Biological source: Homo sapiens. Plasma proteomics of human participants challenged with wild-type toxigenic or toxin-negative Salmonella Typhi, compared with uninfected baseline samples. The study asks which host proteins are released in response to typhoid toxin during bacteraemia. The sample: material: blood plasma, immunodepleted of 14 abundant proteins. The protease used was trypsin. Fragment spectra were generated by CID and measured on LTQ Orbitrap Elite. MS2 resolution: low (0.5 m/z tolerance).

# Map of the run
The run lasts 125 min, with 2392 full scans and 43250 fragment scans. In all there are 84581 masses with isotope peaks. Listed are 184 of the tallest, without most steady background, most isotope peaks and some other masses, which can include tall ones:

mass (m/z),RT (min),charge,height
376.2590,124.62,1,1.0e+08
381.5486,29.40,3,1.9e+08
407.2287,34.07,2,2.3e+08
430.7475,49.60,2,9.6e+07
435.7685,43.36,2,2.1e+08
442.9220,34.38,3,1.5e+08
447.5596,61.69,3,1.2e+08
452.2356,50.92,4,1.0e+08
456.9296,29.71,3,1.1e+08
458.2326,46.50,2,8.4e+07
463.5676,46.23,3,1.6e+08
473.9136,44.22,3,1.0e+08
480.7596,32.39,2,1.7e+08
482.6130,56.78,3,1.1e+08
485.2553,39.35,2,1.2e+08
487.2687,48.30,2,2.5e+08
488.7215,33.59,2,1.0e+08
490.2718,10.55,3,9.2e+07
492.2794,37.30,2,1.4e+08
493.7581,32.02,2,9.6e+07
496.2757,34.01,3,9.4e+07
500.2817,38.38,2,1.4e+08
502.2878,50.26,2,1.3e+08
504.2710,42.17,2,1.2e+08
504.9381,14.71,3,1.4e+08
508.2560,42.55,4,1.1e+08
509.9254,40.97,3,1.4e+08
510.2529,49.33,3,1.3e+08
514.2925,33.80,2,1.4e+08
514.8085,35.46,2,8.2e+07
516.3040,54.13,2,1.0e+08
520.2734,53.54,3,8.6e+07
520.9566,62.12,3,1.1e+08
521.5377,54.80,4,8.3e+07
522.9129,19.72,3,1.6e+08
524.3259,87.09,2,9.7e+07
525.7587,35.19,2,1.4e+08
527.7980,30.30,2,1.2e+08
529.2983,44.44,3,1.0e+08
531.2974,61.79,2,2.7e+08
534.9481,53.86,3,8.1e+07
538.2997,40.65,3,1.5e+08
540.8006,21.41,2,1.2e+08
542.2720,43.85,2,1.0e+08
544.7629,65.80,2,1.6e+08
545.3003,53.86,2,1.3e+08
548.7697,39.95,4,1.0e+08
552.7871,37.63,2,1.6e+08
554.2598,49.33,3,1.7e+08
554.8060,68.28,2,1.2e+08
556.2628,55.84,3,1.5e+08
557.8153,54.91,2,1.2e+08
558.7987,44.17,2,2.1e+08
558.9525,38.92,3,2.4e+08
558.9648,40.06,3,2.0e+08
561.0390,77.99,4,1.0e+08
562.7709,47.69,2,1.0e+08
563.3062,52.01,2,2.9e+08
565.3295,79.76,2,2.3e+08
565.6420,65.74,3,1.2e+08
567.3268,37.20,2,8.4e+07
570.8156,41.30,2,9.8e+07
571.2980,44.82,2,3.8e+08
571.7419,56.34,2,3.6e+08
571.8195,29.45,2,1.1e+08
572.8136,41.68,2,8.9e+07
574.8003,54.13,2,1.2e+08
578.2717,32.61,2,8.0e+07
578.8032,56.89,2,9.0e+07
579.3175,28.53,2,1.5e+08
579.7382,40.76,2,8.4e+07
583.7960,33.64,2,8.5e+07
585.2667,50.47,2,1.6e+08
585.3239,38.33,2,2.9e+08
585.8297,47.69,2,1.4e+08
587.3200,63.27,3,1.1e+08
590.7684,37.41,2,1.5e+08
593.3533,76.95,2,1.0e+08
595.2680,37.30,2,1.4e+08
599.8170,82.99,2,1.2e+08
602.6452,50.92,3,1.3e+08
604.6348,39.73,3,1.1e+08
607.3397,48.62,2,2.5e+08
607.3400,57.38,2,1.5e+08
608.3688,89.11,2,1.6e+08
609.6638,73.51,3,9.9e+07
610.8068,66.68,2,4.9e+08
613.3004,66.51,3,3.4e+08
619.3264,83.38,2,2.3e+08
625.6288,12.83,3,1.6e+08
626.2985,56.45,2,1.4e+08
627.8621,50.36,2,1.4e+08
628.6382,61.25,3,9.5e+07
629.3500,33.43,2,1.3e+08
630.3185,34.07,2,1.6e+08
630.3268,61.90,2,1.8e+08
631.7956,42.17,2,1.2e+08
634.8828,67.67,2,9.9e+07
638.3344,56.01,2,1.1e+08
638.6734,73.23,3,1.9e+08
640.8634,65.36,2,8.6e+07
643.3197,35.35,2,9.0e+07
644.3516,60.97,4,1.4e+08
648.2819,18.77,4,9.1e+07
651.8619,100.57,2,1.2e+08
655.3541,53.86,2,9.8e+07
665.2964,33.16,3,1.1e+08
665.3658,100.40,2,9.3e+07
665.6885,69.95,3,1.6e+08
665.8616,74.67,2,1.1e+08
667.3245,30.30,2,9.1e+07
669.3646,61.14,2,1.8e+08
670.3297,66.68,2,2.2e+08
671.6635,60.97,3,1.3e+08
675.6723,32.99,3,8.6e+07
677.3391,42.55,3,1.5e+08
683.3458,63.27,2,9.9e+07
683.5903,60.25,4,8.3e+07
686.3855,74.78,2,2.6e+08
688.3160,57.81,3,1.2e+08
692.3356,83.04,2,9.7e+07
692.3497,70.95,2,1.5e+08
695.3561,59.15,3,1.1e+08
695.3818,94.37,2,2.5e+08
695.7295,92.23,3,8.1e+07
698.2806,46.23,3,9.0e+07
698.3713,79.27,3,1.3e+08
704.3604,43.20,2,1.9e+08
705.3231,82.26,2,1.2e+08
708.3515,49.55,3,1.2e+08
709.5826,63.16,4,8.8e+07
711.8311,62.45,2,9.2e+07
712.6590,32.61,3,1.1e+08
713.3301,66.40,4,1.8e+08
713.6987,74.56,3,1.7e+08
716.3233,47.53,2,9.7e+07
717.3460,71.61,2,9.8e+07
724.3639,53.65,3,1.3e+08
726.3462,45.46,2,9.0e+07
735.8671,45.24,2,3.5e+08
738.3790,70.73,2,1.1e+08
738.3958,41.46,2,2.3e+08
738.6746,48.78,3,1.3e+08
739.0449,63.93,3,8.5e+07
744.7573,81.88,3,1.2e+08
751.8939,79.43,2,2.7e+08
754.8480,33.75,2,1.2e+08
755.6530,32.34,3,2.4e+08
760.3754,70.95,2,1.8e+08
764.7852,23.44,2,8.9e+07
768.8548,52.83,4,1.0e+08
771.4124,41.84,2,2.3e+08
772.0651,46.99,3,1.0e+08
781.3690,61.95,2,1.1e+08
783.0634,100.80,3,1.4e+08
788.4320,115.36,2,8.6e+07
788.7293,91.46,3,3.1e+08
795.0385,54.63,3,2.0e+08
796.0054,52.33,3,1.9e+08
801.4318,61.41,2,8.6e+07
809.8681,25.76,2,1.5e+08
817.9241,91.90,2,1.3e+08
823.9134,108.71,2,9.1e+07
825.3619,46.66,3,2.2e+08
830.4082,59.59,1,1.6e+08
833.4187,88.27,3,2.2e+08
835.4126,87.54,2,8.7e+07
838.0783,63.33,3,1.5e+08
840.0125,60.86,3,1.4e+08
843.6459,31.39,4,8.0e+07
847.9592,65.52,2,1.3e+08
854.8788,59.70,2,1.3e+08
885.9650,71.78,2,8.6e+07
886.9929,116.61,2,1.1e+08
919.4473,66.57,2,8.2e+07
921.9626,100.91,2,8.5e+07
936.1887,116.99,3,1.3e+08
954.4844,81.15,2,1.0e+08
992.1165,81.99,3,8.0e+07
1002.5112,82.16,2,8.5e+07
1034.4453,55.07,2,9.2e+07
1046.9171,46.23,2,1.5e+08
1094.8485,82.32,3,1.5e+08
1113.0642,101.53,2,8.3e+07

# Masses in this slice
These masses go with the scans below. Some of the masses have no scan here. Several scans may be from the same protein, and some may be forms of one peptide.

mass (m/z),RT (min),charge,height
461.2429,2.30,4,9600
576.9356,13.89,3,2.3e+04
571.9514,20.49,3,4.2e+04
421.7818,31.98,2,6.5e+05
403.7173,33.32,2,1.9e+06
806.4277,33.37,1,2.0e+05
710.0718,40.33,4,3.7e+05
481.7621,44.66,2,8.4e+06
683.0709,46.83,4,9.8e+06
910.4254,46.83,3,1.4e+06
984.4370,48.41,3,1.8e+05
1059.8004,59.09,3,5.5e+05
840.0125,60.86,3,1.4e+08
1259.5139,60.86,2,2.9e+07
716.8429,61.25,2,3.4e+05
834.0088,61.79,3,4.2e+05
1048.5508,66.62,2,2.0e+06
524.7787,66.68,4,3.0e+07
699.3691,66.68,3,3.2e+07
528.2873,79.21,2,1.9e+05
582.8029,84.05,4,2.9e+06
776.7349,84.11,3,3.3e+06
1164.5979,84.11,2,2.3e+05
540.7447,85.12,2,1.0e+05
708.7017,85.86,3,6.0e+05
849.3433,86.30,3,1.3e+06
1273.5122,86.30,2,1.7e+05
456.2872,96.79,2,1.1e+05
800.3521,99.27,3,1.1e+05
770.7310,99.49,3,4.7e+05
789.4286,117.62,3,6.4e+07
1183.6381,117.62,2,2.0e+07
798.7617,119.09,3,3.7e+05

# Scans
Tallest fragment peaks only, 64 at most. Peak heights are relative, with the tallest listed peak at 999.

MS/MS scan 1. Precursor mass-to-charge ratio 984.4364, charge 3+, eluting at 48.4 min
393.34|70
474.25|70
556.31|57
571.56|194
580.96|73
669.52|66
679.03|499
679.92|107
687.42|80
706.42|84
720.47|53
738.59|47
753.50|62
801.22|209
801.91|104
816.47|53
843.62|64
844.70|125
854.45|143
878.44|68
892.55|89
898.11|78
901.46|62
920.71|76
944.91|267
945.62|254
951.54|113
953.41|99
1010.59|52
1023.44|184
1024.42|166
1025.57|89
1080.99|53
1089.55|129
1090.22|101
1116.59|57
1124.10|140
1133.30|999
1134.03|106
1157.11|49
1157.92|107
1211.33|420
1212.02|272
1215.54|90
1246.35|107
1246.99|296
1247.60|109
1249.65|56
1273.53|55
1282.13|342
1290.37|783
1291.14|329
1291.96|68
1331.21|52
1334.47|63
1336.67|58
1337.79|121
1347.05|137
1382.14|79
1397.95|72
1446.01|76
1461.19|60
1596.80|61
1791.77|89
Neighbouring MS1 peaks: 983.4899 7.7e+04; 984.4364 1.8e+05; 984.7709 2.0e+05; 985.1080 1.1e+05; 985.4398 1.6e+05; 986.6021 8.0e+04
Explained peaks:
| m/z | ion |
|---|---|
| 1133.30 | y20^2+ |
| 1290.37 | y23^2+ |
| 679.03 | y12^2+ |
| 1211.33 | y21^2+ |
| 1246.99 | y22^2+ |
| 944.91 | y17^2+ |
| 801.22 | y14^2+ |
| 1023.44 | y9 |
| 1124.10 | y20-H2O^2+ |
| 1347.05 | y24^2+ |
| 1089.55 | y19^2+ |
| 844.70 | y15^2+ |
| 1337.79 | y24-H2O^2+ |
| 1247.60 | b12-NH3 |
| 1791.77 | b17 |
| 687.42 | b7 |
| 1382.14 | y25^2+ |
| 580.96 | y10^2+ |
| 1334.47 | b13-NH3 |
| 901.46 | y16^2+ |
Interpretation: TSALSAK[Formyl]SC[Carbamidomethyl]ESNSPFPVHPGTAEC[Carbamidomethyl]C[Carbamidomethyl]TK
Match confidence: fairly high
Other contenders: -

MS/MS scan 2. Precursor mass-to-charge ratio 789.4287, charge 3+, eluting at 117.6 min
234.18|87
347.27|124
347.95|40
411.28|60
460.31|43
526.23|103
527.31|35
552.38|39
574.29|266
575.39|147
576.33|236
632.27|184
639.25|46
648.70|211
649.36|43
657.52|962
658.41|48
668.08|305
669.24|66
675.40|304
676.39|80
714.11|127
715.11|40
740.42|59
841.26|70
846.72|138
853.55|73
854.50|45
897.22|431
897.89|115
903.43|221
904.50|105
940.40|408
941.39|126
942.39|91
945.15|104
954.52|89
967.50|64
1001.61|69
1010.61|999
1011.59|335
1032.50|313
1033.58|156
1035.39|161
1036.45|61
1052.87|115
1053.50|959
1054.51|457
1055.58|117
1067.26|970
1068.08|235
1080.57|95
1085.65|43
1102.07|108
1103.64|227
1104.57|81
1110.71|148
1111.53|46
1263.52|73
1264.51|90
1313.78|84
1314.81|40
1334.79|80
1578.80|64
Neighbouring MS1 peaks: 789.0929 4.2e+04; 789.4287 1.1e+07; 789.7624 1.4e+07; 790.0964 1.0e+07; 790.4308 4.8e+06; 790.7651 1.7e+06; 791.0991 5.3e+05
Explained peaks:
| m/z | ion |
|---|---|
| 1010.61 | b19^2+ |
| 1067.26 | b20^2+ |
| 657.52 | y12^2+ |
| 1053.50 | b10 |
| 1054.51 | b10 M+1 |
| 897.22 | b17^2+ |
| 940.40 | b9 |
| 1032.50 | y9 |
| 668.08 | b13^2+ |
| 675.40 | y6 |
| 574.29 | y5 |
| 1103.64 | y10 |
| 903.43 | y8 |
| 632.27 | b12^2+ |
| 1035.39 | b10-H2O or y19^2+ |
| 1033.58 | y9 M+1 |
| 1110.71 | b21^2+ |
| 846.72 | b16^2+ |
| 714.11 | y13^2+ |
| 941.39 | b9 M+1 |
| 347.27 | y3 |
| 1102.07 | b21-H2O^2+ or b21-NH3^2+ |
| 904.50 | y8 M+1 |
| 945.15 | b18-H2O^2+ |
| 234.18 | y2 |
| 1313.78 | y12 |
| 1104.57 | y10 M+1 |
| 676.39 | y6 M+1 |
| 1334.79 | b13 |
| 1263.52 | b12 |
| 841.26 | b8 |
| 1001.61 | b19-H2O^2+ |
| 1578.80 | b15 |
| 460.31 | y4 |
| 1314.81 | y12 M+1 |
| 552.38 | y10^2+ |
Interpretation: VPTADLEDVLPLAEDITNILSK
Match confidence: high
Other contenders: -

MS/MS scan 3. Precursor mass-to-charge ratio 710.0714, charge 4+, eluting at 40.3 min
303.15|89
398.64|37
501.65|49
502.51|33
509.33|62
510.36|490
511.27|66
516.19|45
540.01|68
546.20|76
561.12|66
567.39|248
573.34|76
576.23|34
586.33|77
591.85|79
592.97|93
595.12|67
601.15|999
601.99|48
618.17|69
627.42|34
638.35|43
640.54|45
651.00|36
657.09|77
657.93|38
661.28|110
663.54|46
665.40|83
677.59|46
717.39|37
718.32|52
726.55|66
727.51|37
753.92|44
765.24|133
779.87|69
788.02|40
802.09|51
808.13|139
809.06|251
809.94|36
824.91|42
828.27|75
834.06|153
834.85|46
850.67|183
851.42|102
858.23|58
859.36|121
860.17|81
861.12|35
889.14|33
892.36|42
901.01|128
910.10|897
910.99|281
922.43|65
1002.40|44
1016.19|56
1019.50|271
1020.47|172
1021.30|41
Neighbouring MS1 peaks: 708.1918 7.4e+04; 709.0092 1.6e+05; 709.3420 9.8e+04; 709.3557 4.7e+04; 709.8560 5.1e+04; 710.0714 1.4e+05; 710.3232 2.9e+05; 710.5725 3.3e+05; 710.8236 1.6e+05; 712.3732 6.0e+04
Explained peaks:
| m/z | ion |
|---|---|
| 601.15 | b16-H2O^3+ |
| 910.10 | b16^2+ |
| 510.36 | b4 or y8^2+ |
| 1019.50 | y8 |
| 809.06 | b14^2+ |
| 567.39 | b5 or b15-H2O^3+ |
| 850.67 | b15-H2O^2+ |
| 1020.47 | y8 M+1 |
| 901.01 | b16-H2O^2+ |
| 661.28 | y5 |
| 303.15 | y2 |
| 546.20 | y4 |
| 922.43 | y7 |
Interpretation: C[Pyro-carbamidomethyl]THKGRPGPQPWC[Carbamidomethyl]ATTPNFDQDQR
Match confidence: very low
Other contenders: -

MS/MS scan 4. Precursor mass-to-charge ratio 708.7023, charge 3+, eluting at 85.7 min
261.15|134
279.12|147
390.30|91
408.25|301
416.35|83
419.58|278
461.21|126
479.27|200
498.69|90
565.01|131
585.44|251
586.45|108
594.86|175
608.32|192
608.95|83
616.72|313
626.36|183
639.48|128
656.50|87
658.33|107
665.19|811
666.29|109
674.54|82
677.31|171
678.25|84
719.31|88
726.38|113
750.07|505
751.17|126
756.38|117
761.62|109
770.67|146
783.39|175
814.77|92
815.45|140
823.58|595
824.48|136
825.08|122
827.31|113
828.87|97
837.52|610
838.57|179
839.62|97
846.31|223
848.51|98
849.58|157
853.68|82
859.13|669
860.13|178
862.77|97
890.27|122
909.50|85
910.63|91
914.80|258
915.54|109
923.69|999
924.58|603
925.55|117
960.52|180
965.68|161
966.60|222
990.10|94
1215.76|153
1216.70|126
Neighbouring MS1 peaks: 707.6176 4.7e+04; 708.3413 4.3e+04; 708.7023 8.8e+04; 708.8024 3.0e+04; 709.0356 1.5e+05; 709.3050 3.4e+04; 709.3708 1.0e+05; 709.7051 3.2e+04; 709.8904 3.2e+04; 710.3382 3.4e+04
Explained peaks:
| m/z | ion |
|---|---|
| 923.69 | y16^2+ |
| 859.13 | y15^2+ |
| 837.52 | y7 |
| 823.58 | y14^2+ |
| 750.07 | y13^2+ |
| 408.25 | b3 |
| 585.44 | y5 |
| 966.60 | b17-H2O^2+ |
| 479.27 | b4 |
| 608.32 | y10^2+ or b5-H2O |
| 626.36 | b5 |
| 838.57 | y7 M+1 |
| 965.68 | y8 |
| 1215.76 | y10 |
| 279.12 | b2 |
| 770.67 | b13^2+ |
| 261.15 | b2-H2O |
| 565.01 | y9^2+ |
| 1216.70 | y10 M+1 |
| 461.21 | b4-H2O |
| 586.45 | y5 M+1 |
| 862.77 | b15^2+ |
| 909.50 | b8 |
Interpretation: [Formyl]-LHEAFSPVSYQHDLALLR
Match confidence: medium
Other contenders: -

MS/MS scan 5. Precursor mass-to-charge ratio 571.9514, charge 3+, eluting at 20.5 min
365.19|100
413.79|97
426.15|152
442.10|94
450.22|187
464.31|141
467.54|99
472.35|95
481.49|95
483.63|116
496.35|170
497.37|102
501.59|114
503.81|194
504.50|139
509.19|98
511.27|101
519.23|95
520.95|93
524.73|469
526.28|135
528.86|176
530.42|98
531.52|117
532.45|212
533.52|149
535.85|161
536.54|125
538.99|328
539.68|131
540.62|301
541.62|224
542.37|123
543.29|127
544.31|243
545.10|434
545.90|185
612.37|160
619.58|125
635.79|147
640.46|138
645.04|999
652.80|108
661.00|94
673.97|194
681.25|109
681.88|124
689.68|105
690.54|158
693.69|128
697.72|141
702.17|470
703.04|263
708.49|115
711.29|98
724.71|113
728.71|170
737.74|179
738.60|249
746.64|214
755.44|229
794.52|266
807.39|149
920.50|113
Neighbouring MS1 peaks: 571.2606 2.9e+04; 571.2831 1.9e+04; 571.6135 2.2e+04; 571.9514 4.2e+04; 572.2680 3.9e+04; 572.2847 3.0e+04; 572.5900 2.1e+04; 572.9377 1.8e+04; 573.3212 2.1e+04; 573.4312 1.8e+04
Explained peaks:
| m/z | ion |
|---|---|
| 645.04 | y11^2+ |
| 702.17 | b13^2+ or y12^2+ |
| 524.73 | y14^3+ |
| 794.52 | y7 |
| 532.45 | y9^2+ |
| 496.35 | y4 |
| 426.15 | b4 |
| 807.39 | b7 |
| 920.50 | b8 |
Interpretation: [Formyl]-NPADPQRIPSNPSHR
Match confidence: medium
Other contenders: -

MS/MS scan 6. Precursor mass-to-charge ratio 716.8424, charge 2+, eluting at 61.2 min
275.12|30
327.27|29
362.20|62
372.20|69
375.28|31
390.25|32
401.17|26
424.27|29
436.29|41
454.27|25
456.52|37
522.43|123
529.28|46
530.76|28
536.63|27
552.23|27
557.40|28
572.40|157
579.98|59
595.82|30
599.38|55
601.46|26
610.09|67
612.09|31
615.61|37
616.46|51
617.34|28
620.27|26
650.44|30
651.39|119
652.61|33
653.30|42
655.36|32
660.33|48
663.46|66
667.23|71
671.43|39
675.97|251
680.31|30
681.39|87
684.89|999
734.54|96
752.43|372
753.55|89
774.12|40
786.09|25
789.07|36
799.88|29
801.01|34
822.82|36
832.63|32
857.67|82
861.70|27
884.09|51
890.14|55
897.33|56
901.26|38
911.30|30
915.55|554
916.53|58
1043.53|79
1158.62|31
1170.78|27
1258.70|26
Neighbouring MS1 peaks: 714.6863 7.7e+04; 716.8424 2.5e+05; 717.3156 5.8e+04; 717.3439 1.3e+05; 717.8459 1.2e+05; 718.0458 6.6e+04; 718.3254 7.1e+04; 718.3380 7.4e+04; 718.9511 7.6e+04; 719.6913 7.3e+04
Explained peaks:
| m/z | ion |
|---|---|
| 915.55 | y7 |
| 752.43 | y6 |
| 522.43 | y8^2+ |
| 651.39 | y5 |
| 734.54 | y6-H2O |
| 753.55 | y6 M+1 |
| 681.39 | b5 |
| 1043.53 | y8 |
| 372.20 | b3-H2O |
| 663.46 | b5-H2O |
| 362.20 | a3 |
| 916.53 | y7 M+1 |
| 390.25 | b3 |
| 1158.62 | y9 |
| 375.28 | y3 |
| 275.12 | b2 |
| 1258.70 | b10 |
Interpretation: [Formyl]-VM[Oxidation]DKYTFELSR
Match confidence: fairly high
Other contenders: -

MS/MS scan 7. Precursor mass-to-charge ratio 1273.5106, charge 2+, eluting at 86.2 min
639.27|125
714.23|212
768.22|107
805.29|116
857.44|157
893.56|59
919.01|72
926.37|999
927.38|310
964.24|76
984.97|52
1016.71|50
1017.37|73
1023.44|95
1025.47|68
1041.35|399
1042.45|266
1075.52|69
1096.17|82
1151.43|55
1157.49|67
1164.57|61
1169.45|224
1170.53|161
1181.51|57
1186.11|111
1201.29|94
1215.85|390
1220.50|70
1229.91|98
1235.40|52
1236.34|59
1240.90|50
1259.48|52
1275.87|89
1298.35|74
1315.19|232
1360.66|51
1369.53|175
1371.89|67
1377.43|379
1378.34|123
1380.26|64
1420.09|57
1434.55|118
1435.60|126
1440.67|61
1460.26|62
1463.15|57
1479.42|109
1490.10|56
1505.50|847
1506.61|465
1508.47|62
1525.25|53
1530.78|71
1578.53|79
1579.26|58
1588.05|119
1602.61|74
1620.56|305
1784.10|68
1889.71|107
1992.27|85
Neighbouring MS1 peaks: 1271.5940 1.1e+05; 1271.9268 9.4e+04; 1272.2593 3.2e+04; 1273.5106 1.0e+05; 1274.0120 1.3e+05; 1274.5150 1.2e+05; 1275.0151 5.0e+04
Explained peaks:
| m/z | ion |
|---|---|
| 926.37 | y7 |
| 1505.50 | b14 |
| 1506.61 | b14 M+1 |
| 1041.35 | y8 |
| 1377.43 | b12 |
| 927.38 | y7 M+1 |
| 1620.56 | b15 |
| 1042.45 | y8 M+1 |
| 1169.45 | y10 |
| 714.23 | y5 |
| 1369.53 | y12 |
| 1170.53 | y10 M+1 |
| 857.44 | b8 |
| 1435.60 | b13 M+1 |
| 639.27 | b6-H2O |
| 1378.34 | b12 M+1 |
| 1434.55 | b13 |
| 1186.11 | y21-H2O^2+ |
| 768.22 | b7-H2O |
| 1889.71 | y16 |
| 1023.44 | y8-H2O |
| 1096.17 | y19^2+ |
| 1298.35 | y11 |
| 1602.61 | b15-H2O |
| 1017.37 | b9 |
| 1220.50 | a11 |
| 1151.43 | y10-H2O |
Interpretation: [Formyl]-EVVSLTEAC[Carbamidomethyl]C[Carbamidomethyl]AEGADPDC[Carbamidomethyl]YDTR
Match confidence: fairly high
Other contenders: -

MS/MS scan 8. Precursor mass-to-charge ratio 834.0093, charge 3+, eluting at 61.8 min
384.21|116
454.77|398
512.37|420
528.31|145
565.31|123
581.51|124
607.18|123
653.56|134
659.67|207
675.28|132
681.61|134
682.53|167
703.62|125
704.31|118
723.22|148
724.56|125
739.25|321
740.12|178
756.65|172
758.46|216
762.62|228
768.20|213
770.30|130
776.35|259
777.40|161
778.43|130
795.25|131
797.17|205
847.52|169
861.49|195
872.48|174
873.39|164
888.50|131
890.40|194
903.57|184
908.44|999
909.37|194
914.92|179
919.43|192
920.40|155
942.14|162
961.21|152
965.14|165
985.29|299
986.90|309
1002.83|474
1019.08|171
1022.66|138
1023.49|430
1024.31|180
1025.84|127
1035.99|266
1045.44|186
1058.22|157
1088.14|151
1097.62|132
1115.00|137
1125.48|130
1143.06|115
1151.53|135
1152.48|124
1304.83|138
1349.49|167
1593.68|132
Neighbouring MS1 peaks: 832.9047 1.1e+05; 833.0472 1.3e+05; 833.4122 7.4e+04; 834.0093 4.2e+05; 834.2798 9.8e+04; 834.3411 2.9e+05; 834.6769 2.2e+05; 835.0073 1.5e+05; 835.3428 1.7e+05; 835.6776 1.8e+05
Explained peaks:
| m/z | ion |
|---|---|
| 908.44 | y7 |
| 1023.49 | y8 |
| 512.37 | y8^2+ |
| 454.77 | y7^2+ |
| 739.25 | b14^2+ |
| 986.90 | y17^2+ |
| 758.46 | b7 |
| 797.17 | b15^2+ |
| 890.40 | y7-H2O |
| 909.37 | y7 M+1 |
| 1024.31 | y8 M+1 |
| 756.65 | y13^2+ |
| 1349.49 | b12 |
| 528.31 | b5 |
| 1151.53 | y10 |
| 675.28 | b12^2+ |
| 1152.48 | y10 M+1 |
Interpretation: EVVSLTEAC[Carbamidomethyl]C[Carbamidomethyl]AEGADPDC[Carbamidomethyl]YD[Dehydrated]TR
Match confidence: very low
Other contenders: EVVSLTEAC[Carbamidomethyl]C[Carbamidomethyl]AEGADPD[Dehydrated]C[Carbamidomethyl]YDTR, very low; EVVSLTEAC[Carbamidomethyl]C[Carbamidomethyl]AEGADPDC[Carbamidomethyl]YDT[Dehydrated]R, very low

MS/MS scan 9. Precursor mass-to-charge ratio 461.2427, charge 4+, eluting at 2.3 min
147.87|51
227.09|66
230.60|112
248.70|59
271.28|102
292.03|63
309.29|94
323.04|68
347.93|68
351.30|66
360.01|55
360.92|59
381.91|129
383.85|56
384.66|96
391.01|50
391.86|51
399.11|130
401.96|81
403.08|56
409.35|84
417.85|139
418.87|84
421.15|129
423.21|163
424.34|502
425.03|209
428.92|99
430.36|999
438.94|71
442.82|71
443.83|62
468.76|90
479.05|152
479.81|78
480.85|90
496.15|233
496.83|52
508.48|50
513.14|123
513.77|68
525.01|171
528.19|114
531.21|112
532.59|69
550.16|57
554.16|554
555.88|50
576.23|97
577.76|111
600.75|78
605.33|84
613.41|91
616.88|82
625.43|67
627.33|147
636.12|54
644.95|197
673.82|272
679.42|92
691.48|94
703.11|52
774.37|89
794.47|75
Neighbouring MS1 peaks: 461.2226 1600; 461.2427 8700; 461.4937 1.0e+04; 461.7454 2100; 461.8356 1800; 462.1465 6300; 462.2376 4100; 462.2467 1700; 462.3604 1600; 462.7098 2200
Explained peaks:
| m/z | ion |
|---|---|
| 430.36 | y11^3+ |
| 554.16 | b5 |
| 424.34 | y11-H2O^3+ |
| 673.82 | b12^2+ |
| 496.15 | y4 |
| 644.95 | y11^2+ |
| 399.11 | y3 |
| 421.15 | b4-H2O |
| 616.88 | b11^2+ |
| 794.47 | y7 |
Interpretation: RNPADPQRIPSNPSHR
Match confidence: high
Other contenders: -

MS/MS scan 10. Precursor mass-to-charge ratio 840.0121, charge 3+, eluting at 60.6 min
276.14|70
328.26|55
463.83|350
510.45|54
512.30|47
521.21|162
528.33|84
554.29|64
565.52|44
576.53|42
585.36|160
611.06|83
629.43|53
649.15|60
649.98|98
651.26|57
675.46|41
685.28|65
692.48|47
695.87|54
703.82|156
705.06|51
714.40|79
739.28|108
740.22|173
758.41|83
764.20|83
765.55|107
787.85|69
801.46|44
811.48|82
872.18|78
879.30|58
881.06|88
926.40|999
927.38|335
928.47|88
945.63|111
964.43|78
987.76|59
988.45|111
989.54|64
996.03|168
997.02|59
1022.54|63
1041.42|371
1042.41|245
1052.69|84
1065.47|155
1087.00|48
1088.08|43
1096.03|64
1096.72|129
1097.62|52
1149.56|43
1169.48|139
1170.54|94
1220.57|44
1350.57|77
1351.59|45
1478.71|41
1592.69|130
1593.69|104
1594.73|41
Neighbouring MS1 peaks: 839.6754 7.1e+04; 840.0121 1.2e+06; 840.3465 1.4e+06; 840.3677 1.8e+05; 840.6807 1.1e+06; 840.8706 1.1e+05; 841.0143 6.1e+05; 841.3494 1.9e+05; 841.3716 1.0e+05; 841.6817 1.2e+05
Against scan 7, this peptide measures about 27.99 Da lighter. Recurring here: scan 7's y5, y7, y8, y10 and y19^2+. Moved by the same mass: that scan's b15 to 1592.69.
Explained peaks:
| m/z | ion |
|---|---|
| 926.40 | y7 |
| 1041.42 | y8 |
| 463.83 | y7^2+ |
| 927.38 | y7 M+1 |
| 1042.41 | y8 M+1 |
| 996.03 | y17^2+ |
| 521.21 | y8^2+ |
| 585.36 | y10^2+ |
| 703.82 | b13^2+ |
| 1169.48 | y10 |
| 1592.69 | b15 |
| 945.63 | y16^2+ |
| 739.28 | b14^2+ |
| 765.55 | y13^2+ |
| 1593.69 | b15 M+1 |
| 649.98 | y11^2+ |
| 1170.54 | y10 M+1 |
| 881.06 | y15^2+ |
| 528.33 | b5 |
| 1052.69 | y18^2+ |
| 611.06 | b11^2+ |
| 758.41 | b7 |
| 811.48 | b8-H2O |
| 714.40 | y5 |
| 276.14 | y2 |
| 787.85 | b15-H2O^2+ |
| 685.28 | y12^2+ |
| 554.29 | y4 |
| 1096.03 | y19^2+ |
| 328.26 | b3 |
| 629.43 | b6 |
| 1087.00 | y19-H2O^2+ |
| 801.46 | a8 |
| 1220.57 | b11 |
| 1149.56 | b10 |
| 675.46 | b12^2+ |
Interpretation: EVVSLTEAC[Carbamidomethyl]C[Carbamidomethyl]AEGADPDC[Carbamidomethyl]YDTR
Match confidence: high
Other contenders: -

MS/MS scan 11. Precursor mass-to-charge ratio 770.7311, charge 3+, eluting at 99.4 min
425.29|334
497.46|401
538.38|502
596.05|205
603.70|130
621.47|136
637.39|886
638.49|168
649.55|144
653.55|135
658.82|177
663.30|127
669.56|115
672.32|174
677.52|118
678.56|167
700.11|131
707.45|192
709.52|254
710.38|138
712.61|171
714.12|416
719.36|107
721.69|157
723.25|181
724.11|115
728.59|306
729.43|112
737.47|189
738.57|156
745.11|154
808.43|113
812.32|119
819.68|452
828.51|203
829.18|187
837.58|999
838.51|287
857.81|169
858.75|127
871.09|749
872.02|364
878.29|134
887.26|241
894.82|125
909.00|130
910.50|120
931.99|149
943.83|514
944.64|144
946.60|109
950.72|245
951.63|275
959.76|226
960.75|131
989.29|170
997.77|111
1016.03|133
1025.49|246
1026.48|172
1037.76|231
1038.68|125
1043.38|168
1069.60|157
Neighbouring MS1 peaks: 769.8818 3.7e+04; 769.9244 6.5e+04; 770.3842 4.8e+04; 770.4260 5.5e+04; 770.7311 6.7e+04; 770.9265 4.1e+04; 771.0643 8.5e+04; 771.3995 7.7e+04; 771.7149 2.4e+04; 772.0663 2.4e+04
Explained peaks:
| m/z | ion |
|---|---|
| 837.58 | y7 |
| 637.39 | y5 |
| 943.83 | b17^2+ |
| 538.38 | y4 |
| 425.29 | y3 |
| 728.59 | b13-H2O^2+ |
| 838.51 | y7 M+1 |
| 1025.49 | b9 |
| 950.72 | y8 |
| 887.26 | b16^2+ |
| 1037.76 | y9 |
| 737.47 | b13^2+ |
| 1026.48 | b9 M+1 |
| 638.49 | y5 M+1 |
| 1038.68 | y9 M+1 |
| 910.50 | b8 |
Interpretation: E[Dehydrated]FSHLGKEDFTSLSLVLYSR
Match confidence: low
Other contenders: EFS[Dehydrated]HLGKEDFTSLSLVLYSR, very low

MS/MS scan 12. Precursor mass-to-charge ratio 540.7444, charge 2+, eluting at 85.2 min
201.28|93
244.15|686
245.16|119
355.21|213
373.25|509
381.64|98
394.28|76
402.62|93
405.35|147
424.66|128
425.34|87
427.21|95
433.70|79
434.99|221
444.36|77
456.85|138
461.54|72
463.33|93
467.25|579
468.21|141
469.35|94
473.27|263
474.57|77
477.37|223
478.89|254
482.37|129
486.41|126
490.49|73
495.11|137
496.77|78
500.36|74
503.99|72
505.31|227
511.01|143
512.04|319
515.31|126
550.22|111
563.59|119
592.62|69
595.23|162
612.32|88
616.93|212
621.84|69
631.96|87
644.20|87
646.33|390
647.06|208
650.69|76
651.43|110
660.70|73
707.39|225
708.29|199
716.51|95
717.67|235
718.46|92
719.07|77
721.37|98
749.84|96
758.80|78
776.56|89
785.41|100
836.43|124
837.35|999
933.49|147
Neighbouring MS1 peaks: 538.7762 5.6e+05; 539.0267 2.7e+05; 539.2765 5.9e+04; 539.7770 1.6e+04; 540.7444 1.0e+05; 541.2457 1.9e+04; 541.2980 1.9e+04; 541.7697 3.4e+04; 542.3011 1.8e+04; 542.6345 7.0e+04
Explained peaks:
| m/z | ion |
|---|---|
| 837.35 | b6 |
| 244.15 | y2 or a2 |
| 373.25 | y3 |
| 646.33 | y5 |
| 355.21 | y3-H2O |
| 595.23 | b4 |
| 405.35 | y6^2+ |
| 486.41 | y4 |
| 433.70 | y7^2+ |
Interpretation: [Formyl]-WGYC[Carbamidomethyl]LEPK
Match confidence: fairly high
Other contenders: -

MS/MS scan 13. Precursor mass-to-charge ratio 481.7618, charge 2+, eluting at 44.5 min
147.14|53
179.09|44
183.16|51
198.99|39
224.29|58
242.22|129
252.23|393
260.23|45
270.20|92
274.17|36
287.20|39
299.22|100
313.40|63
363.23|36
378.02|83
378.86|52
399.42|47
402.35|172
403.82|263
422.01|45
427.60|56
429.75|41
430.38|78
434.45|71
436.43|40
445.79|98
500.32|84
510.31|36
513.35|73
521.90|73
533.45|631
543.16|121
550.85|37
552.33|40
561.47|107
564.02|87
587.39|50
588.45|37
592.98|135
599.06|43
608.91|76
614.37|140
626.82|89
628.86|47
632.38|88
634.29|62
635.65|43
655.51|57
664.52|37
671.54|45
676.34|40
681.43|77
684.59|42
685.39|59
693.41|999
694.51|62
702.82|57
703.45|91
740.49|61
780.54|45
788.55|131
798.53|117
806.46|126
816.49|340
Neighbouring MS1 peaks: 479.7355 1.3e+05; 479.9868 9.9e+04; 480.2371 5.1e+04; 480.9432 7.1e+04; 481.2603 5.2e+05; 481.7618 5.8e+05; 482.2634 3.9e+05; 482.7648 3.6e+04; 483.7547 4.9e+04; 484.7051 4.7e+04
Explained peaks:
| m/z | ion |
|---|---|
| 693.41 | y6 |
| 533.45 | y5 |
| 252.23 | b2-H2O |
| 816.49 | b7 |
| 403.82 | y7^2+ |
| 402.35 | y4 |
| 614.37 | b5-H2O |
| 242.22 | a2 or y2-H2O |
| 806.46 | y7 |
| 798.53 | b7-H2O |
| 561.47 | b4 |
| 270.20 | b2 |
| 703.45 | b6 |
| 632.38 | b5 |
| 430.38 | b3 |
| 313.40 | y3-H2O |
| 694.51 | y6 M+1 |
| 685.39 | b6-H2O |
| 147.14 | y1 |
| 260.23 | y2 |
Interpretation: [Formyl]-KLC[Carbamidomethyl]MAALK
Match confidence: fairly high
Other contenders: -

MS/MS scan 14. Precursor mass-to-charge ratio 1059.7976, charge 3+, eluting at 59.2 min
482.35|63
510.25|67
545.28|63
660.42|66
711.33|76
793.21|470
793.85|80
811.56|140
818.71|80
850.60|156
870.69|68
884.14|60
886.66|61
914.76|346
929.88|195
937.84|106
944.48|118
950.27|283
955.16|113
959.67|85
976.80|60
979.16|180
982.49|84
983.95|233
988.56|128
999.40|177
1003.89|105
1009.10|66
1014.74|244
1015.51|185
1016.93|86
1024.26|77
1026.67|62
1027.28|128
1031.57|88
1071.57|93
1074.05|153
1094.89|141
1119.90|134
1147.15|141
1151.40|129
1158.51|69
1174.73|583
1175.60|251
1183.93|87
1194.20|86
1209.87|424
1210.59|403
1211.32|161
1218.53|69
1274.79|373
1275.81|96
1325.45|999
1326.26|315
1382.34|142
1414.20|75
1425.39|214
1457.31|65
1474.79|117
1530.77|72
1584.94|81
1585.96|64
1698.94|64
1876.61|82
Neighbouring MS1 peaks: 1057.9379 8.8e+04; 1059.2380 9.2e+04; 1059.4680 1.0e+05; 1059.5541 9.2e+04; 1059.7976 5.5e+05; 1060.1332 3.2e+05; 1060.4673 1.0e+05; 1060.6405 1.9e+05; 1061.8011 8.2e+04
Explained peaks: no ion series assigned
Interpretation: unidentified

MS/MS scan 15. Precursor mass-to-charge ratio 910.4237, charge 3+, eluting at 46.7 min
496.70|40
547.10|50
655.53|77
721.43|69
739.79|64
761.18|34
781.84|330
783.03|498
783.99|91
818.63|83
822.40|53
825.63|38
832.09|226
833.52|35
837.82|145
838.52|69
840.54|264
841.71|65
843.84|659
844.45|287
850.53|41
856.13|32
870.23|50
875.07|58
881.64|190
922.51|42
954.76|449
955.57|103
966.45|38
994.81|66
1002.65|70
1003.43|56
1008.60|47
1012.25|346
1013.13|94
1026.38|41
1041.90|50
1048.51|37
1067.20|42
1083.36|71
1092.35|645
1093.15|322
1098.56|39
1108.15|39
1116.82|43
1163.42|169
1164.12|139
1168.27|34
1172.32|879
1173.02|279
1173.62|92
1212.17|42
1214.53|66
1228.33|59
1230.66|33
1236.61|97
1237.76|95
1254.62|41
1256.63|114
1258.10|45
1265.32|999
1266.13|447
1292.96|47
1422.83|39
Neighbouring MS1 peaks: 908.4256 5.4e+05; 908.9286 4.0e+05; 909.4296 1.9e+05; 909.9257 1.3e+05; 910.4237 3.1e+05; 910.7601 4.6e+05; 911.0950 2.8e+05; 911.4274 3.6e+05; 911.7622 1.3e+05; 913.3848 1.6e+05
Explained peaks:
| m/z | ion |
|---|---|
| 1265.32 | y22^2+ |
| 1172.32 | y20^2+ |
| 843.84 | y22^3+ |
| 1092.35 | y19^2+ |
| 783.03 | y14^2+ |
| 954.76 | y17^2+ |
| 1012.25 | y18^2+ |
| 781.84 | y20^3+ |
| 840.54 | y15^2+ |
| 881.64 | b15^2+ or y23^3+ |
| 1236.61 | y21^2+ |
| 655.53 | y6 |
| 822.40 | b7 |
| 547.10 | b5 |
Interpretation: SLGEC[Carbamidomethyl]C[Carbamidomethyl]DVEDSTTC[Carbamidomethyl]FNAKGPLLKK
Match confidence: high
Other contenders: -

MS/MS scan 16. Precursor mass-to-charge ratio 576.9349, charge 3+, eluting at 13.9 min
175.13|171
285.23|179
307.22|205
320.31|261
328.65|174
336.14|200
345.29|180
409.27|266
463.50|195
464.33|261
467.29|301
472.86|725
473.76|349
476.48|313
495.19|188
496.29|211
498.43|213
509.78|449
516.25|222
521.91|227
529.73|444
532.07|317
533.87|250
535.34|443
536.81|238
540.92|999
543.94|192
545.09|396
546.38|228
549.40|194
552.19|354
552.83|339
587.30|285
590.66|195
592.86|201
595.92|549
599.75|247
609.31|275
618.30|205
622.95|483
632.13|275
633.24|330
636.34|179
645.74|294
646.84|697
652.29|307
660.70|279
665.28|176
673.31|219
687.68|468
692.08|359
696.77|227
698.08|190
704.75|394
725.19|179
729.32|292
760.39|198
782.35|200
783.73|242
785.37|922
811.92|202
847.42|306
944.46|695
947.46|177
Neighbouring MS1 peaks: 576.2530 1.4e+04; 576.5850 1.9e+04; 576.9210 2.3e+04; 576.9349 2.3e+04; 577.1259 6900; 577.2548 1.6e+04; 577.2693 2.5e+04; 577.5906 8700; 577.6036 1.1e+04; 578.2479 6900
Explained peaks:
| m/z | ion |
|---|---|
| 785.37 | b6 |
| 472.86 | y8^2+ |
| 944.46 | y8 |
| 687.68 | y6 |
| 847.42 | y7 |
| 729.32 | y12^2+ |
| 660.70 | y11^2+ |
| 409.27 | b3 |
| 521.91 | b8^2+ |
| 496.29 | b4 |
| 345.29 | y3 |
| 636.34 | b10^2+ |
| 328.65 | b5^2+ |
| 175.13 | y1 |
Interpretation: RN[Deamidated]HSC[Carbamidomethyl]EPC[Carbamidomethyl]QTLAVR
Match confidence: fairly high
Other contenders: R[Deamidated]NHSC[Carbamidomethyl]EPC[Carbamidomethyl]QTLAVR, very low

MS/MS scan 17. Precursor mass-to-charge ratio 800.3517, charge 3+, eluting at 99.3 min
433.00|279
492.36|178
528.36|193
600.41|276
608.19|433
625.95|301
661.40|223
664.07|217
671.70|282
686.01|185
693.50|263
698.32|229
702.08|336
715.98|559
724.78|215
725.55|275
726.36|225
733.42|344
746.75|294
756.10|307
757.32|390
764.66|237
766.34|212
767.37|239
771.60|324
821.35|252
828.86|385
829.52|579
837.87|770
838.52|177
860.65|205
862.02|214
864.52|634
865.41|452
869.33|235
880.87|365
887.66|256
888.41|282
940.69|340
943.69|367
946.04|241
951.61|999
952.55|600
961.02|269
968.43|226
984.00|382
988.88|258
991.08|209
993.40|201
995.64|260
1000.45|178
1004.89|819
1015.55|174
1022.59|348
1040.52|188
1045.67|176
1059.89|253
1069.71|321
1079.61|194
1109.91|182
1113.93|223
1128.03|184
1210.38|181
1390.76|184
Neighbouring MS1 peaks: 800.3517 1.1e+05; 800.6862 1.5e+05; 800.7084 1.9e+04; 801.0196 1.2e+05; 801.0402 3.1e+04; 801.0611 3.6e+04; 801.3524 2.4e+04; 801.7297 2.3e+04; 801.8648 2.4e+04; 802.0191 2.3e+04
Explained peaks:
| m/z | ion |
|---|---|
| 951.61 | y8 |
| 1004.89 | y18^2+ |
| 837.87 | y15^2+ |
| 864.52 | y7 |
| 952.55 | y8 M+1 |
| 715.98 | b13-H2O^2+ |
| 865.41 | y7 M+1 |
| 1022.59 | y9 |
| 433.00 | y7^2+ |
| 961.02 | y17^2+ |
| 995.64 | y18-H2O^2+ |
| 887.66 | y16^2+ |
| 767.37 | y6 |
| 869.33 | b8 |
| 724.78 | b13^2+ |
| 766.34 | y13^2+ |
| 686.01 | y12^2+ |
Interpretation: [Formyl]-SYLSM[Oxidation]VGSC[Carbamidomethyl]C[Carbamidomethyl]TSASPTVC[Carbamidomethyl]FLK
Match confidence: medium
Other contenders: S[Formyl]YLSM[Oxidation]VGSC[Carbamidomethyl]C[Carbamidomethyl]TSASPTVC[Carbamidomethyl]FLK, very low; SYLS[Formyl]M[Oxidation]VGSC[Carbamidomethyl]C[Carbamidomethyl]TSASPTVC[Carbamidomethyl]FLK, very low

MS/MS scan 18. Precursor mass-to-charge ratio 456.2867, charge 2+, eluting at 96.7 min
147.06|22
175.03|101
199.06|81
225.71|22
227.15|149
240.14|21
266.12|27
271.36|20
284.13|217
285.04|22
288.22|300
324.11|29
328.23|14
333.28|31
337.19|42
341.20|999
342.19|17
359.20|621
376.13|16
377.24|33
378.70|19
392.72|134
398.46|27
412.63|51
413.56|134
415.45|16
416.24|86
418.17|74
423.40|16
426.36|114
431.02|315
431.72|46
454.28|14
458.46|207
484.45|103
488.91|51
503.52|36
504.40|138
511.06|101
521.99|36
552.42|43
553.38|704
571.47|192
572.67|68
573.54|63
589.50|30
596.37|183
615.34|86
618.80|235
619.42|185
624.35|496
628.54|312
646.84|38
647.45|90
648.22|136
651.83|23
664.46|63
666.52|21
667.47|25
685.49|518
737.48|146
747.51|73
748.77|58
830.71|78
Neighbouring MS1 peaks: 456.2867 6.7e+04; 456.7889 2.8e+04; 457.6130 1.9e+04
Explained peaks:
| m/z | ion |
|---|---|
| 341.20 | b4 |
| 553.38 | b6 |
| 359.20 | y3 |
| 685.49 | y7 |
| 624.35 | b7 |
| 628.54 | y6 |
| 288.22 | y2 |
| 284.13 | b3 |
| 458.46 | y4 |
| 571.47 | y5 |
| 596.37 | a7 |
| 227.15 | b2 |
| 737.48 | b8 |
| 392.72 | y8^2+ |
| 175.03 | y1 |
| 199.06 | a2 |
| 572.67 | y5 M+1 |
| 266.12 | b3-H2O |
| 667.47 | y7-H2O |
| 454.28 | b5 |
Interpretation: [Formyl]-VVGGLVALR
Match confidence: fairly high
Other contenders: -

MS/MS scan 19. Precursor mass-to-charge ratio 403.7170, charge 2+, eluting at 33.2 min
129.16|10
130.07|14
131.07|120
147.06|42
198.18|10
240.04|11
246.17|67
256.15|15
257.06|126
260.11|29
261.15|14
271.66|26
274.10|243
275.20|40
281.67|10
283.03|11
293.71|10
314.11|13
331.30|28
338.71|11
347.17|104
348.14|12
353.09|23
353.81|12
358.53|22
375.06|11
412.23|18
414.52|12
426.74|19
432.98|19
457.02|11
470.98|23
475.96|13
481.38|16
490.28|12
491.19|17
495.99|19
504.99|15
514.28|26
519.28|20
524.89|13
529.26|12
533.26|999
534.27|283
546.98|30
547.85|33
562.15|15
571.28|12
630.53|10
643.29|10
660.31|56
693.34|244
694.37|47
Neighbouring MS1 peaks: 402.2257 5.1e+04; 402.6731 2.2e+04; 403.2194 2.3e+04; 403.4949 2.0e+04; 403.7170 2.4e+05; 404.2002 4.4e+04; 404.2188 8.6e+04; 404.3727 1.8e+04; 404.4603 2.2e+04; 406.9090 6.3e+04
Compared with scan 13, the neutral mass is about 156.09 Da lighter. Shared peaks include scan 13's y1, y2, y5 and y6. Shifted by that mass: that scan's b3 to 274.10 (b2 here), b7 to 660.31 (b6 here).
Explained peaks:
| m/z | ion |
|---|---|
| 533.26 | y5 |
| 534.27 | y5 M+1 |
| 693.34 | y6 |
| 274.10 | b2 |
| 257.06 | b2-NH3 |
| 347.17 | y6^2+ |
| 246.17 | a2 |
| 660.31 | b6 |
| 694.37 | y6 M+1 |
| 147.06 | y1 |
| 260.11 | y2 |
| 331.30 | y3 |
Interpretation: LC[Carbamidomethyl]MAALK
Match confidence: high
Other contenders: -

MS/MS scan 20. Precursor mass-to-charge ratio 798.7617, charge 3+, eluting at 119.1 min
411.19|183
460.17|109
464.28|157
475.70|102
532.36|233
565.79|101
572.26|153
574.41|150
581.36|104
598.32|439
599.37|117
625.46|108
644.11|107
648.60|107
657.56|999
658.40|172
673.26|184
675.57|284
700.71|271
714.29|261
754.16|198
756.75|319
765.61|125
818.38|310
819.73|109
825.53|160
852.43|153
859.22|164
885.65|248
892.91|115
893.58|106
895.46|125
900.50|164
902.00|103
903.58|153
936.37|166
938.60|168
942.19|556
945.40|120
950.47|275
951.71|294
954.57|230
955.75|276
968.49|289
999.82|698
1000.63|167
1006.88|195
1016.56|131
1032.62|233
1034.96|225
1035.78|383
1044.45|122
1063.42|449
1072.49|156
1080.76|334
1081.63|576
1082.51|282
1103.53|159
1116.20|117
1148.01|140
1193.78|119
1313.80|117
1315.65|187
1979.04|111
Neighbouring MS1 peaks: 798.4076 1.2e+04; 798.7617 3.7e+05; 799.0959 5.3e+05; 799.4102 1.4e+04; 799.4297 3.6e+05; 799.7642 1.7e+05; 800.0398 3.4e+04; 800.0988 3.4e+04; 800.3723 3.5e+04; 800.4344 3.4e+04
Compared with scan 2, the neutral mass is about 28.00 Da heavier. Shared peaks include that scan's y5, y6, y8, y9, y10, y12, y12^2+ and y13^2+. Shifted by that mass: that scan's b9 to 968.49, b10 to 1081.63.
Explained peaks:
| m/z | ion |
|---|---|
| 657.56 | y12^2+ |
| 999.82 | y18^2+ |
| 1081.63 | b10 |
| 942.19 | y17^2+ |
| 968.49 | b9 |
| 675.57 | y6 |
| 1082.51 | b10 M+1 |
| 950.47 | b9-H2O |
| 714.29 | y13^2+ |
| 885.65 | y16^2+ |
| 1032.62 | y9 |
| 1034.96 | y19^2+ |
| 1103.53 | y10 |
| 903.58 | y8 |
| 574.41 | y5 |
| 1313.80 | y12 |
| 625.46 | b6 |
| 648.60 | y12-H2O^2+ |
| 902.00 | b17-H2O^2+ |
Interpretation: [Formyl]-VPTADLEDVLPLAEDITNILSK
Match confidence: low
Other contenders: VPT[Formyl]ADLEDVLPLAEDITNILSK, very low

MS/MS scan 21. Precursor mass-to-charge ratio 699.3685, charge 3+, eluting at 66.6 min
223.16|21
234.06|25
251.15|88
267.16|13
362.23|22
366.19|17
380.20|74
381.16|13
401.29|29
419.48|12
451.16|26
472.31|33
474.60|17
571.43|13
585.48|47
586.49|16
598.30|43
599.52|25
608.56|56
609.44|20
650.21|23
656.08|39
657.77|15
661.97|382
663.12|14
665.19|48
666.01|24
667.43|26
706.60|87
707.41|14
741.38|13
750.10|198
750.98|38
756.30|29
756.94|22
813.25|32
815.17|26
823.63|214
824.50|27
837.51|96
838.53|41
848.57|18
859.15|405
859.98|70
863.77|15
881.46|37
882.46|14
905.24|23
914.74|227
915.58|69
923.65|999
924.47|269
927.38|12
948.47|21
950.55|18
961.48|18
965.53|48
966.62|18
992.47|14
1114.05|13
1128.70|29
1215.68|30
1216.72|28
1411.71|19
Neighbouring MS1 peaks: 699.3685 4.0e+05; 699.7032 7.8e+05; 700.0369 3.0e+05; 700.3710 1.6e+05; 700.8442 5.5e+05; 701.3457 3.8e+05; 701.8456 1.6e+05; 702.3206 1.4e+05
Explained peaks:
| m/z | ion |
|---|---|
| 923.65 | y16^2+ |
| 859.15 | y15^2+ |
| 661.97 | y17^3+ |
| 914.74 | y16-H2O^2+ |
| 823.63 | y14^2+ |
| 750.10 | y13^2+ |
| 837.51 | y7 |
| 251.15 | b2 |
| 706.60 | y12^2+ |
| 380.20 | b3 |
| 608.56 | y10^2+ |
| 965.53 | y8 |
| 585.48 | y5 |
| 598.30 | b5 |
| 838.53 | y7 M+1 |
| 881.46 | b8 |
| 472.31 | y4 |
| 1215.68 | y10 |
| 756.30 | b13^2+ |
| 401.29 | y3 |
| 1128.70 | y9 |
| 1216.72 | y10 M+1 |
| 451.16 | b4 |
| 667.43 | b6-H2O |
| 905.24 | b16^2+ |
| 362.23 | b3-H2O |
| 223.16 | a2 |
| 948.47 | y8-NH3 |
| 966.62 | y8 M+1 |
| 586.49 | y5 M+1 |
| 882.46 | b8 M+1 |
| 381.16 | b3 M+1 |
Interpretation: LHEAFSPVSYQHDLALLR
Match confidence: high
Other contenders: -

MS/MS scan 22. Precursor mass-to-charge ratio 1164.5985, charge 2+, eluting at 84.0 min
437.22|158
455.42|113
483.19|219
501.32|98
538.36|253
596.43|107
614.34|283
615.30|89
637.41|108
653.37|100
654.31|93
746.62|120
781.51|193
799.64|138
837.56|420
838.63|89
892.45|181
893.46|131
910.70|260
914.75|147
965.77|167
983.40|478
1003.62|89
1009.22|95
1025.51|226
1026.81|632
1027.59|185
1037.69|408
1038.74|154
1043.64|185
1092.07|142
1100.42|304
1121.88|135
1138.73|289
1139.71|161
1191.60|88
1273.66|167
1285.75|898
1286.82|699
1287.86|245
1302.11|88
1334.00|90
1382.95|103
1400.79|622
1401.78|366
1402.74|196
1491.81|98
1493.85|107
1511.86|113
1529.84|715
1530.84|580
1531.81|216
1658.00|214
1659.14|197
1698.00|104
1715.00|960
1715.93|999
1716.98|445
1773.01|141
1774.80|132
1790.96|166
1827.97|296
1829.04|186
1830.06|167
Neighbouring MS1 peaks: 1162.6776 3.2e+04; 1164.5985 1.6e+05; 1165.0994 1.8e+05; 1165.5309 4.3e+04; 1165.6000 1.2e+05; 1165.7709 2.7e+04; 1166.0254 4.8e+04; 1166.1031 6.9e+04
Explained peaks:
| m/z | ion |
|---|---|
| 1715.93 | y15 M+1 |
| 1715.00 | y15 |
| 1285.75 | y11 |
| 1529.84 | y13 |
| 1286.82 | y11 M+1 |
| 1026.81 | y18^2+ |
| 1400.79 | y12 |
| 1530.84 | y13 M+1 |
| 983.40 | y17^2+ |
| 837.56 | y7 |
| 1037.69 | y9 |
| 1401.78 | y12 M+1 |
| 1100.42 | y19^2+ |
| 1827.97 | y16 |
| 1138.73 | y10 |
| 614.34 | b5 |
| 538.36 | y4 |
| 1025.51 | b9-H2O |
| 483.19 | b4-H2O |
| 1658.00 | y14 |
| 1659.14 | y14 M+1 |
| 781.51 | b7-H2O |
| 1829.04 | y16 M+1 |
| 1043.64 | b9 |
| 1273.66 | b11-H2O |
| 1790.96 | b16 |
| 1139.71 | y10 M+1 |
| 1038.74 | y9 M+1 |
| 914.75 | y16^2+ |
| 1773.01 | b16-H2O |
| 746.62 | b13^2+ |
| 1511.86 | y13-H2O |
| 637.41 | y5 |
| 596.43 | b5-H2O |
| 653.37 | b6-H2O |
| 1491.81 | b13 |
| 501.32 | b4 |
| 838.63 | y7 M+1 |
| 615.30 | b5 M+1 |
Interpretation: EFSHLGKEDFTSLSLVLYSR
Match confidence: high
Other contenders: -

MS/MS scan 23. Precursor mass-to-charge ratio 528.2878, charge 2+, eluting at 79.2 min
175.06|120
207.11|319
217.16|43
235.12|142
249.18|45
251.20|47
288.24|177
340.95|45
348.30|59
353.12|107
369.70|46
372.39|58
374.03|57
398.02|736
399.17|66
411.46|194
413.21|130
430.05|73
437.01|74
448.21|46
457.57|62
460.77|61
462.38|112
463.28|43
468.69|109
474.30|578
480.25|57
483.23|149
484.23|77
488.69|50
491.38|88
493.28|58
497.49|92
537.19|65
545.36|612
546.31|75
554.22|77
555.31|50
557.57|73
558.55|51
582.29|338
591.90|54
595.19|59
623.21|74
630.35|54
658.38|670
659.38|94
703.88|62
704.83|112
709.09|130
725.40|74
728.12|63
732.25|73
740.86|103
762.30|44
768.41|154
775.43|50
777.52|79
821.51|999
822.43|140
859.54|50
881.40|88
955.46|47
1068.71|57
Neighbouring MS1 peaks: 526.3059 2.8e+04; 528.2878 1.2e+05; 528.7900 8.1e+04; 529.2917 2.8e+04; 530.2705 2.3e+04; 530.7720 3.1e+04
Explained peaks:
| m/z | ion |
|---|---|
| 821.51 | y6 |
| 398.02 | b3 |
| 658.38 | y5 |
| 545.36 | y4 |
| 474.30 | y3 |
| 582.29 | b5 |
| 207.11 | a2 |
| 411.46 | y6^2+ |
| 288.24 | y2 |
| 768.41 | b6 |
| 483.23 | a4 |
| 235.12 | b2 |
| 822.43 | y6 M+1 |
| 175.06 | y1 |
| 659.38 | y5 M+1 |
| 881.40 | b7 |
| 546.31 | y4 M+1 |
| 399.17 | b3 M+1 |
| 493.28 | b4-H2O |
| 217.16 | b2-H2O |
Interpretation: AYYLAWIR
Match confidence: high
Other contenders: -

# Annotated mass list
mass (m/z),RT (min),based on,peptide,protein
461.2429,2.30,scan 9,RNPADPQRIPSNPSHR,EFEMP1
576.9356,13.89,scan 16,RN[Deamidated]HSC[Carbamidomethyl]EPC[Carbamidomethyl]QTLAVR (site uncertain),F12
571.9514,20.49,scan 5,[Formyl]-NPADPQRIPSNPSHR (uncertain),"EFEMP1, if the peptide is right"
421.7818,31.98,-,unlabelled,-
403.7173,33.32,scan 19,LC[Carbamidomethyl]MAALK,GC
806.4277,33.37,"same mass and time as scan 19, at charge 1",LC[Carbamidomethyl]MAALK,GC
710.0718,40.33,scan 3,C[Pyro-carbamidomethyl]THKGRPGPQPWC[Carbamidomethyl]ATTPNFDQDQR (only a guess),"F12, if the peptide is right"
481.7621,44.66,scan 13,[Formyl]-KLC[Carbamidomethyl]MAALK,GC
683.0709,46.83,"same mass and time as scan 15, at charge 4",SLGEC[Carbamidomethyl]C[Carbamidomethyl]DVEDSTTC[Carbamidomethyl]FNAKGPLLKK,GC
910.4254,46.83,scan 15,SLGEC[Carbamidomethyl]C[Carbamidomethyl]DVEDSTTC[Carbamidomethyl]FNAKGPLLKK,GC
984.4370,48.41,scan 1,TSALSAK[Formyl]SC[Carbamidomethyl]ESNSPFPVHPGTAEC[Carbamidomethyl]C[Carbamidomethyl]TK,GC
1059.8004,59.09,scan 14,unlabelled,-
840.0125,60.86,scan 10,EVVSLTEAC[Carbamidomethyl]C[Carbamidomethyl]AEGADPDC[Carbamidomethyl]YDTR,GC
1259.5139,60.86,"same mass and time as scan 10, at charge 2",EVVSLTEAC[Carbamidomethyl]C[Carbamidomethyl]AEGADPDC[Carbamidomethyl]YDTR,GC
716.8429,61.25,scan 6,[Formyl]-VM[Oxidation]DKYTFELSR,GC
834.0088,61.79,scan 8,EVVSLTEAC[Carbamidomethyl]C[Carbamidomethyl]AEGADPDC[Carbamidomethyl]YD[Dehydrated]TR (only a guess),"GC, if the peptide is right"
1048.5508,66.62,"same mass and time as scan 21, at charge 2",LHEAFSPVSYQHDLALLR,F12
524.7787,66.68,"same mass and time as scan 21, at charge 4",LHEAFSPVSYQHDLALLR,F12
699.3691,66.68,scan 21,LHEAFSPVSYQHDLALLR,F12
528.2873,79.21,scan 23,AYYLAWIR,F12
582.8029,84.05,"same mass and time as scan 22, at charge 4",EFSHLGKEDFTSLSLVLYSR,GC
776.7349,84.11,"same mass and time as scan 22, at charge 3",EFSHLGKEDFTSLSLVLYSR,GC
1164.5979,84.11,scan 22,EFSHLGKEDFTSLSLVLYSR,GC
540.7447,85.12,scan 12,[Formyl]-WGYC[Carbamidomethyl]LEPK,F12
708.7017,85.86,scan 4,[Formyl]-LHEAFSPVSYQHDLALLR (uncertain),"F12, if the peptide is right"
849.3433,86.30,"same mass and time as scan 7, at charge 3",[Formyl]-EVVSLTEAC[Carbamidomethyl]C[Carbamidomethyl]AEGADPDC[Carbamidomethyl]YDTR,GC
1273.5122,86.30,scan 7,[Formyl]-EVVSLTEAC[Carbamidomethyl]C[Carbamidomethyl]AEGADPDC[Carbamidomethyl]YDTR,GC
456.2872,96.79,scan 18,[Formyl]-VVGGLVALR,F12
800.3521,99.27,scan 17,[Formyl]-SYLSM[Oxidation]VGSC[Carbamidomethyl]C[Carbamidomethyl]TSASPTVC[Carbamidomethyl]FLK (site uncertain),GC
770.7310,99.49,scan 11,E[Dehydrated]FSHLGKEDFTSLSLVLYSR (only a guess),"GC, if the peptide is right"
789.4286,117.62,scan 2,VPTADLEDVLPLAEDITNILSK,GC
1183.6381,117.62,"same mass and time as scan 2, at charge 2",VPTADLEDVLPLAEDITNILSK,GC
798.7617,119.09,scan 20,[Formyl]-VPTADLEDVLPLAEDITNILSK (site uncertain),GC

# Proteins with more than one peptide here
- Scans 1, 2, 6, 7, 10, 13, 15, 17, 19, 20 and 22: 9 peptides of Vitamin D-binding protein (GC, P02774). These scans cover residues 31-50, 66-114, 120-127, 181-201, 243-264, 342-352 and 371-394 of its 474 residues. Scans 8 and 11 may belong here too.
- Scans 12, 16, 18, 21 and 23: 5 peptides of Coagulation factor XII (F12, P00748). These scans cover residues 85-92, 373-381, 432-445, 449-466 and 603-610 of its 615 residues. Scans 3 and 4 may belong here too.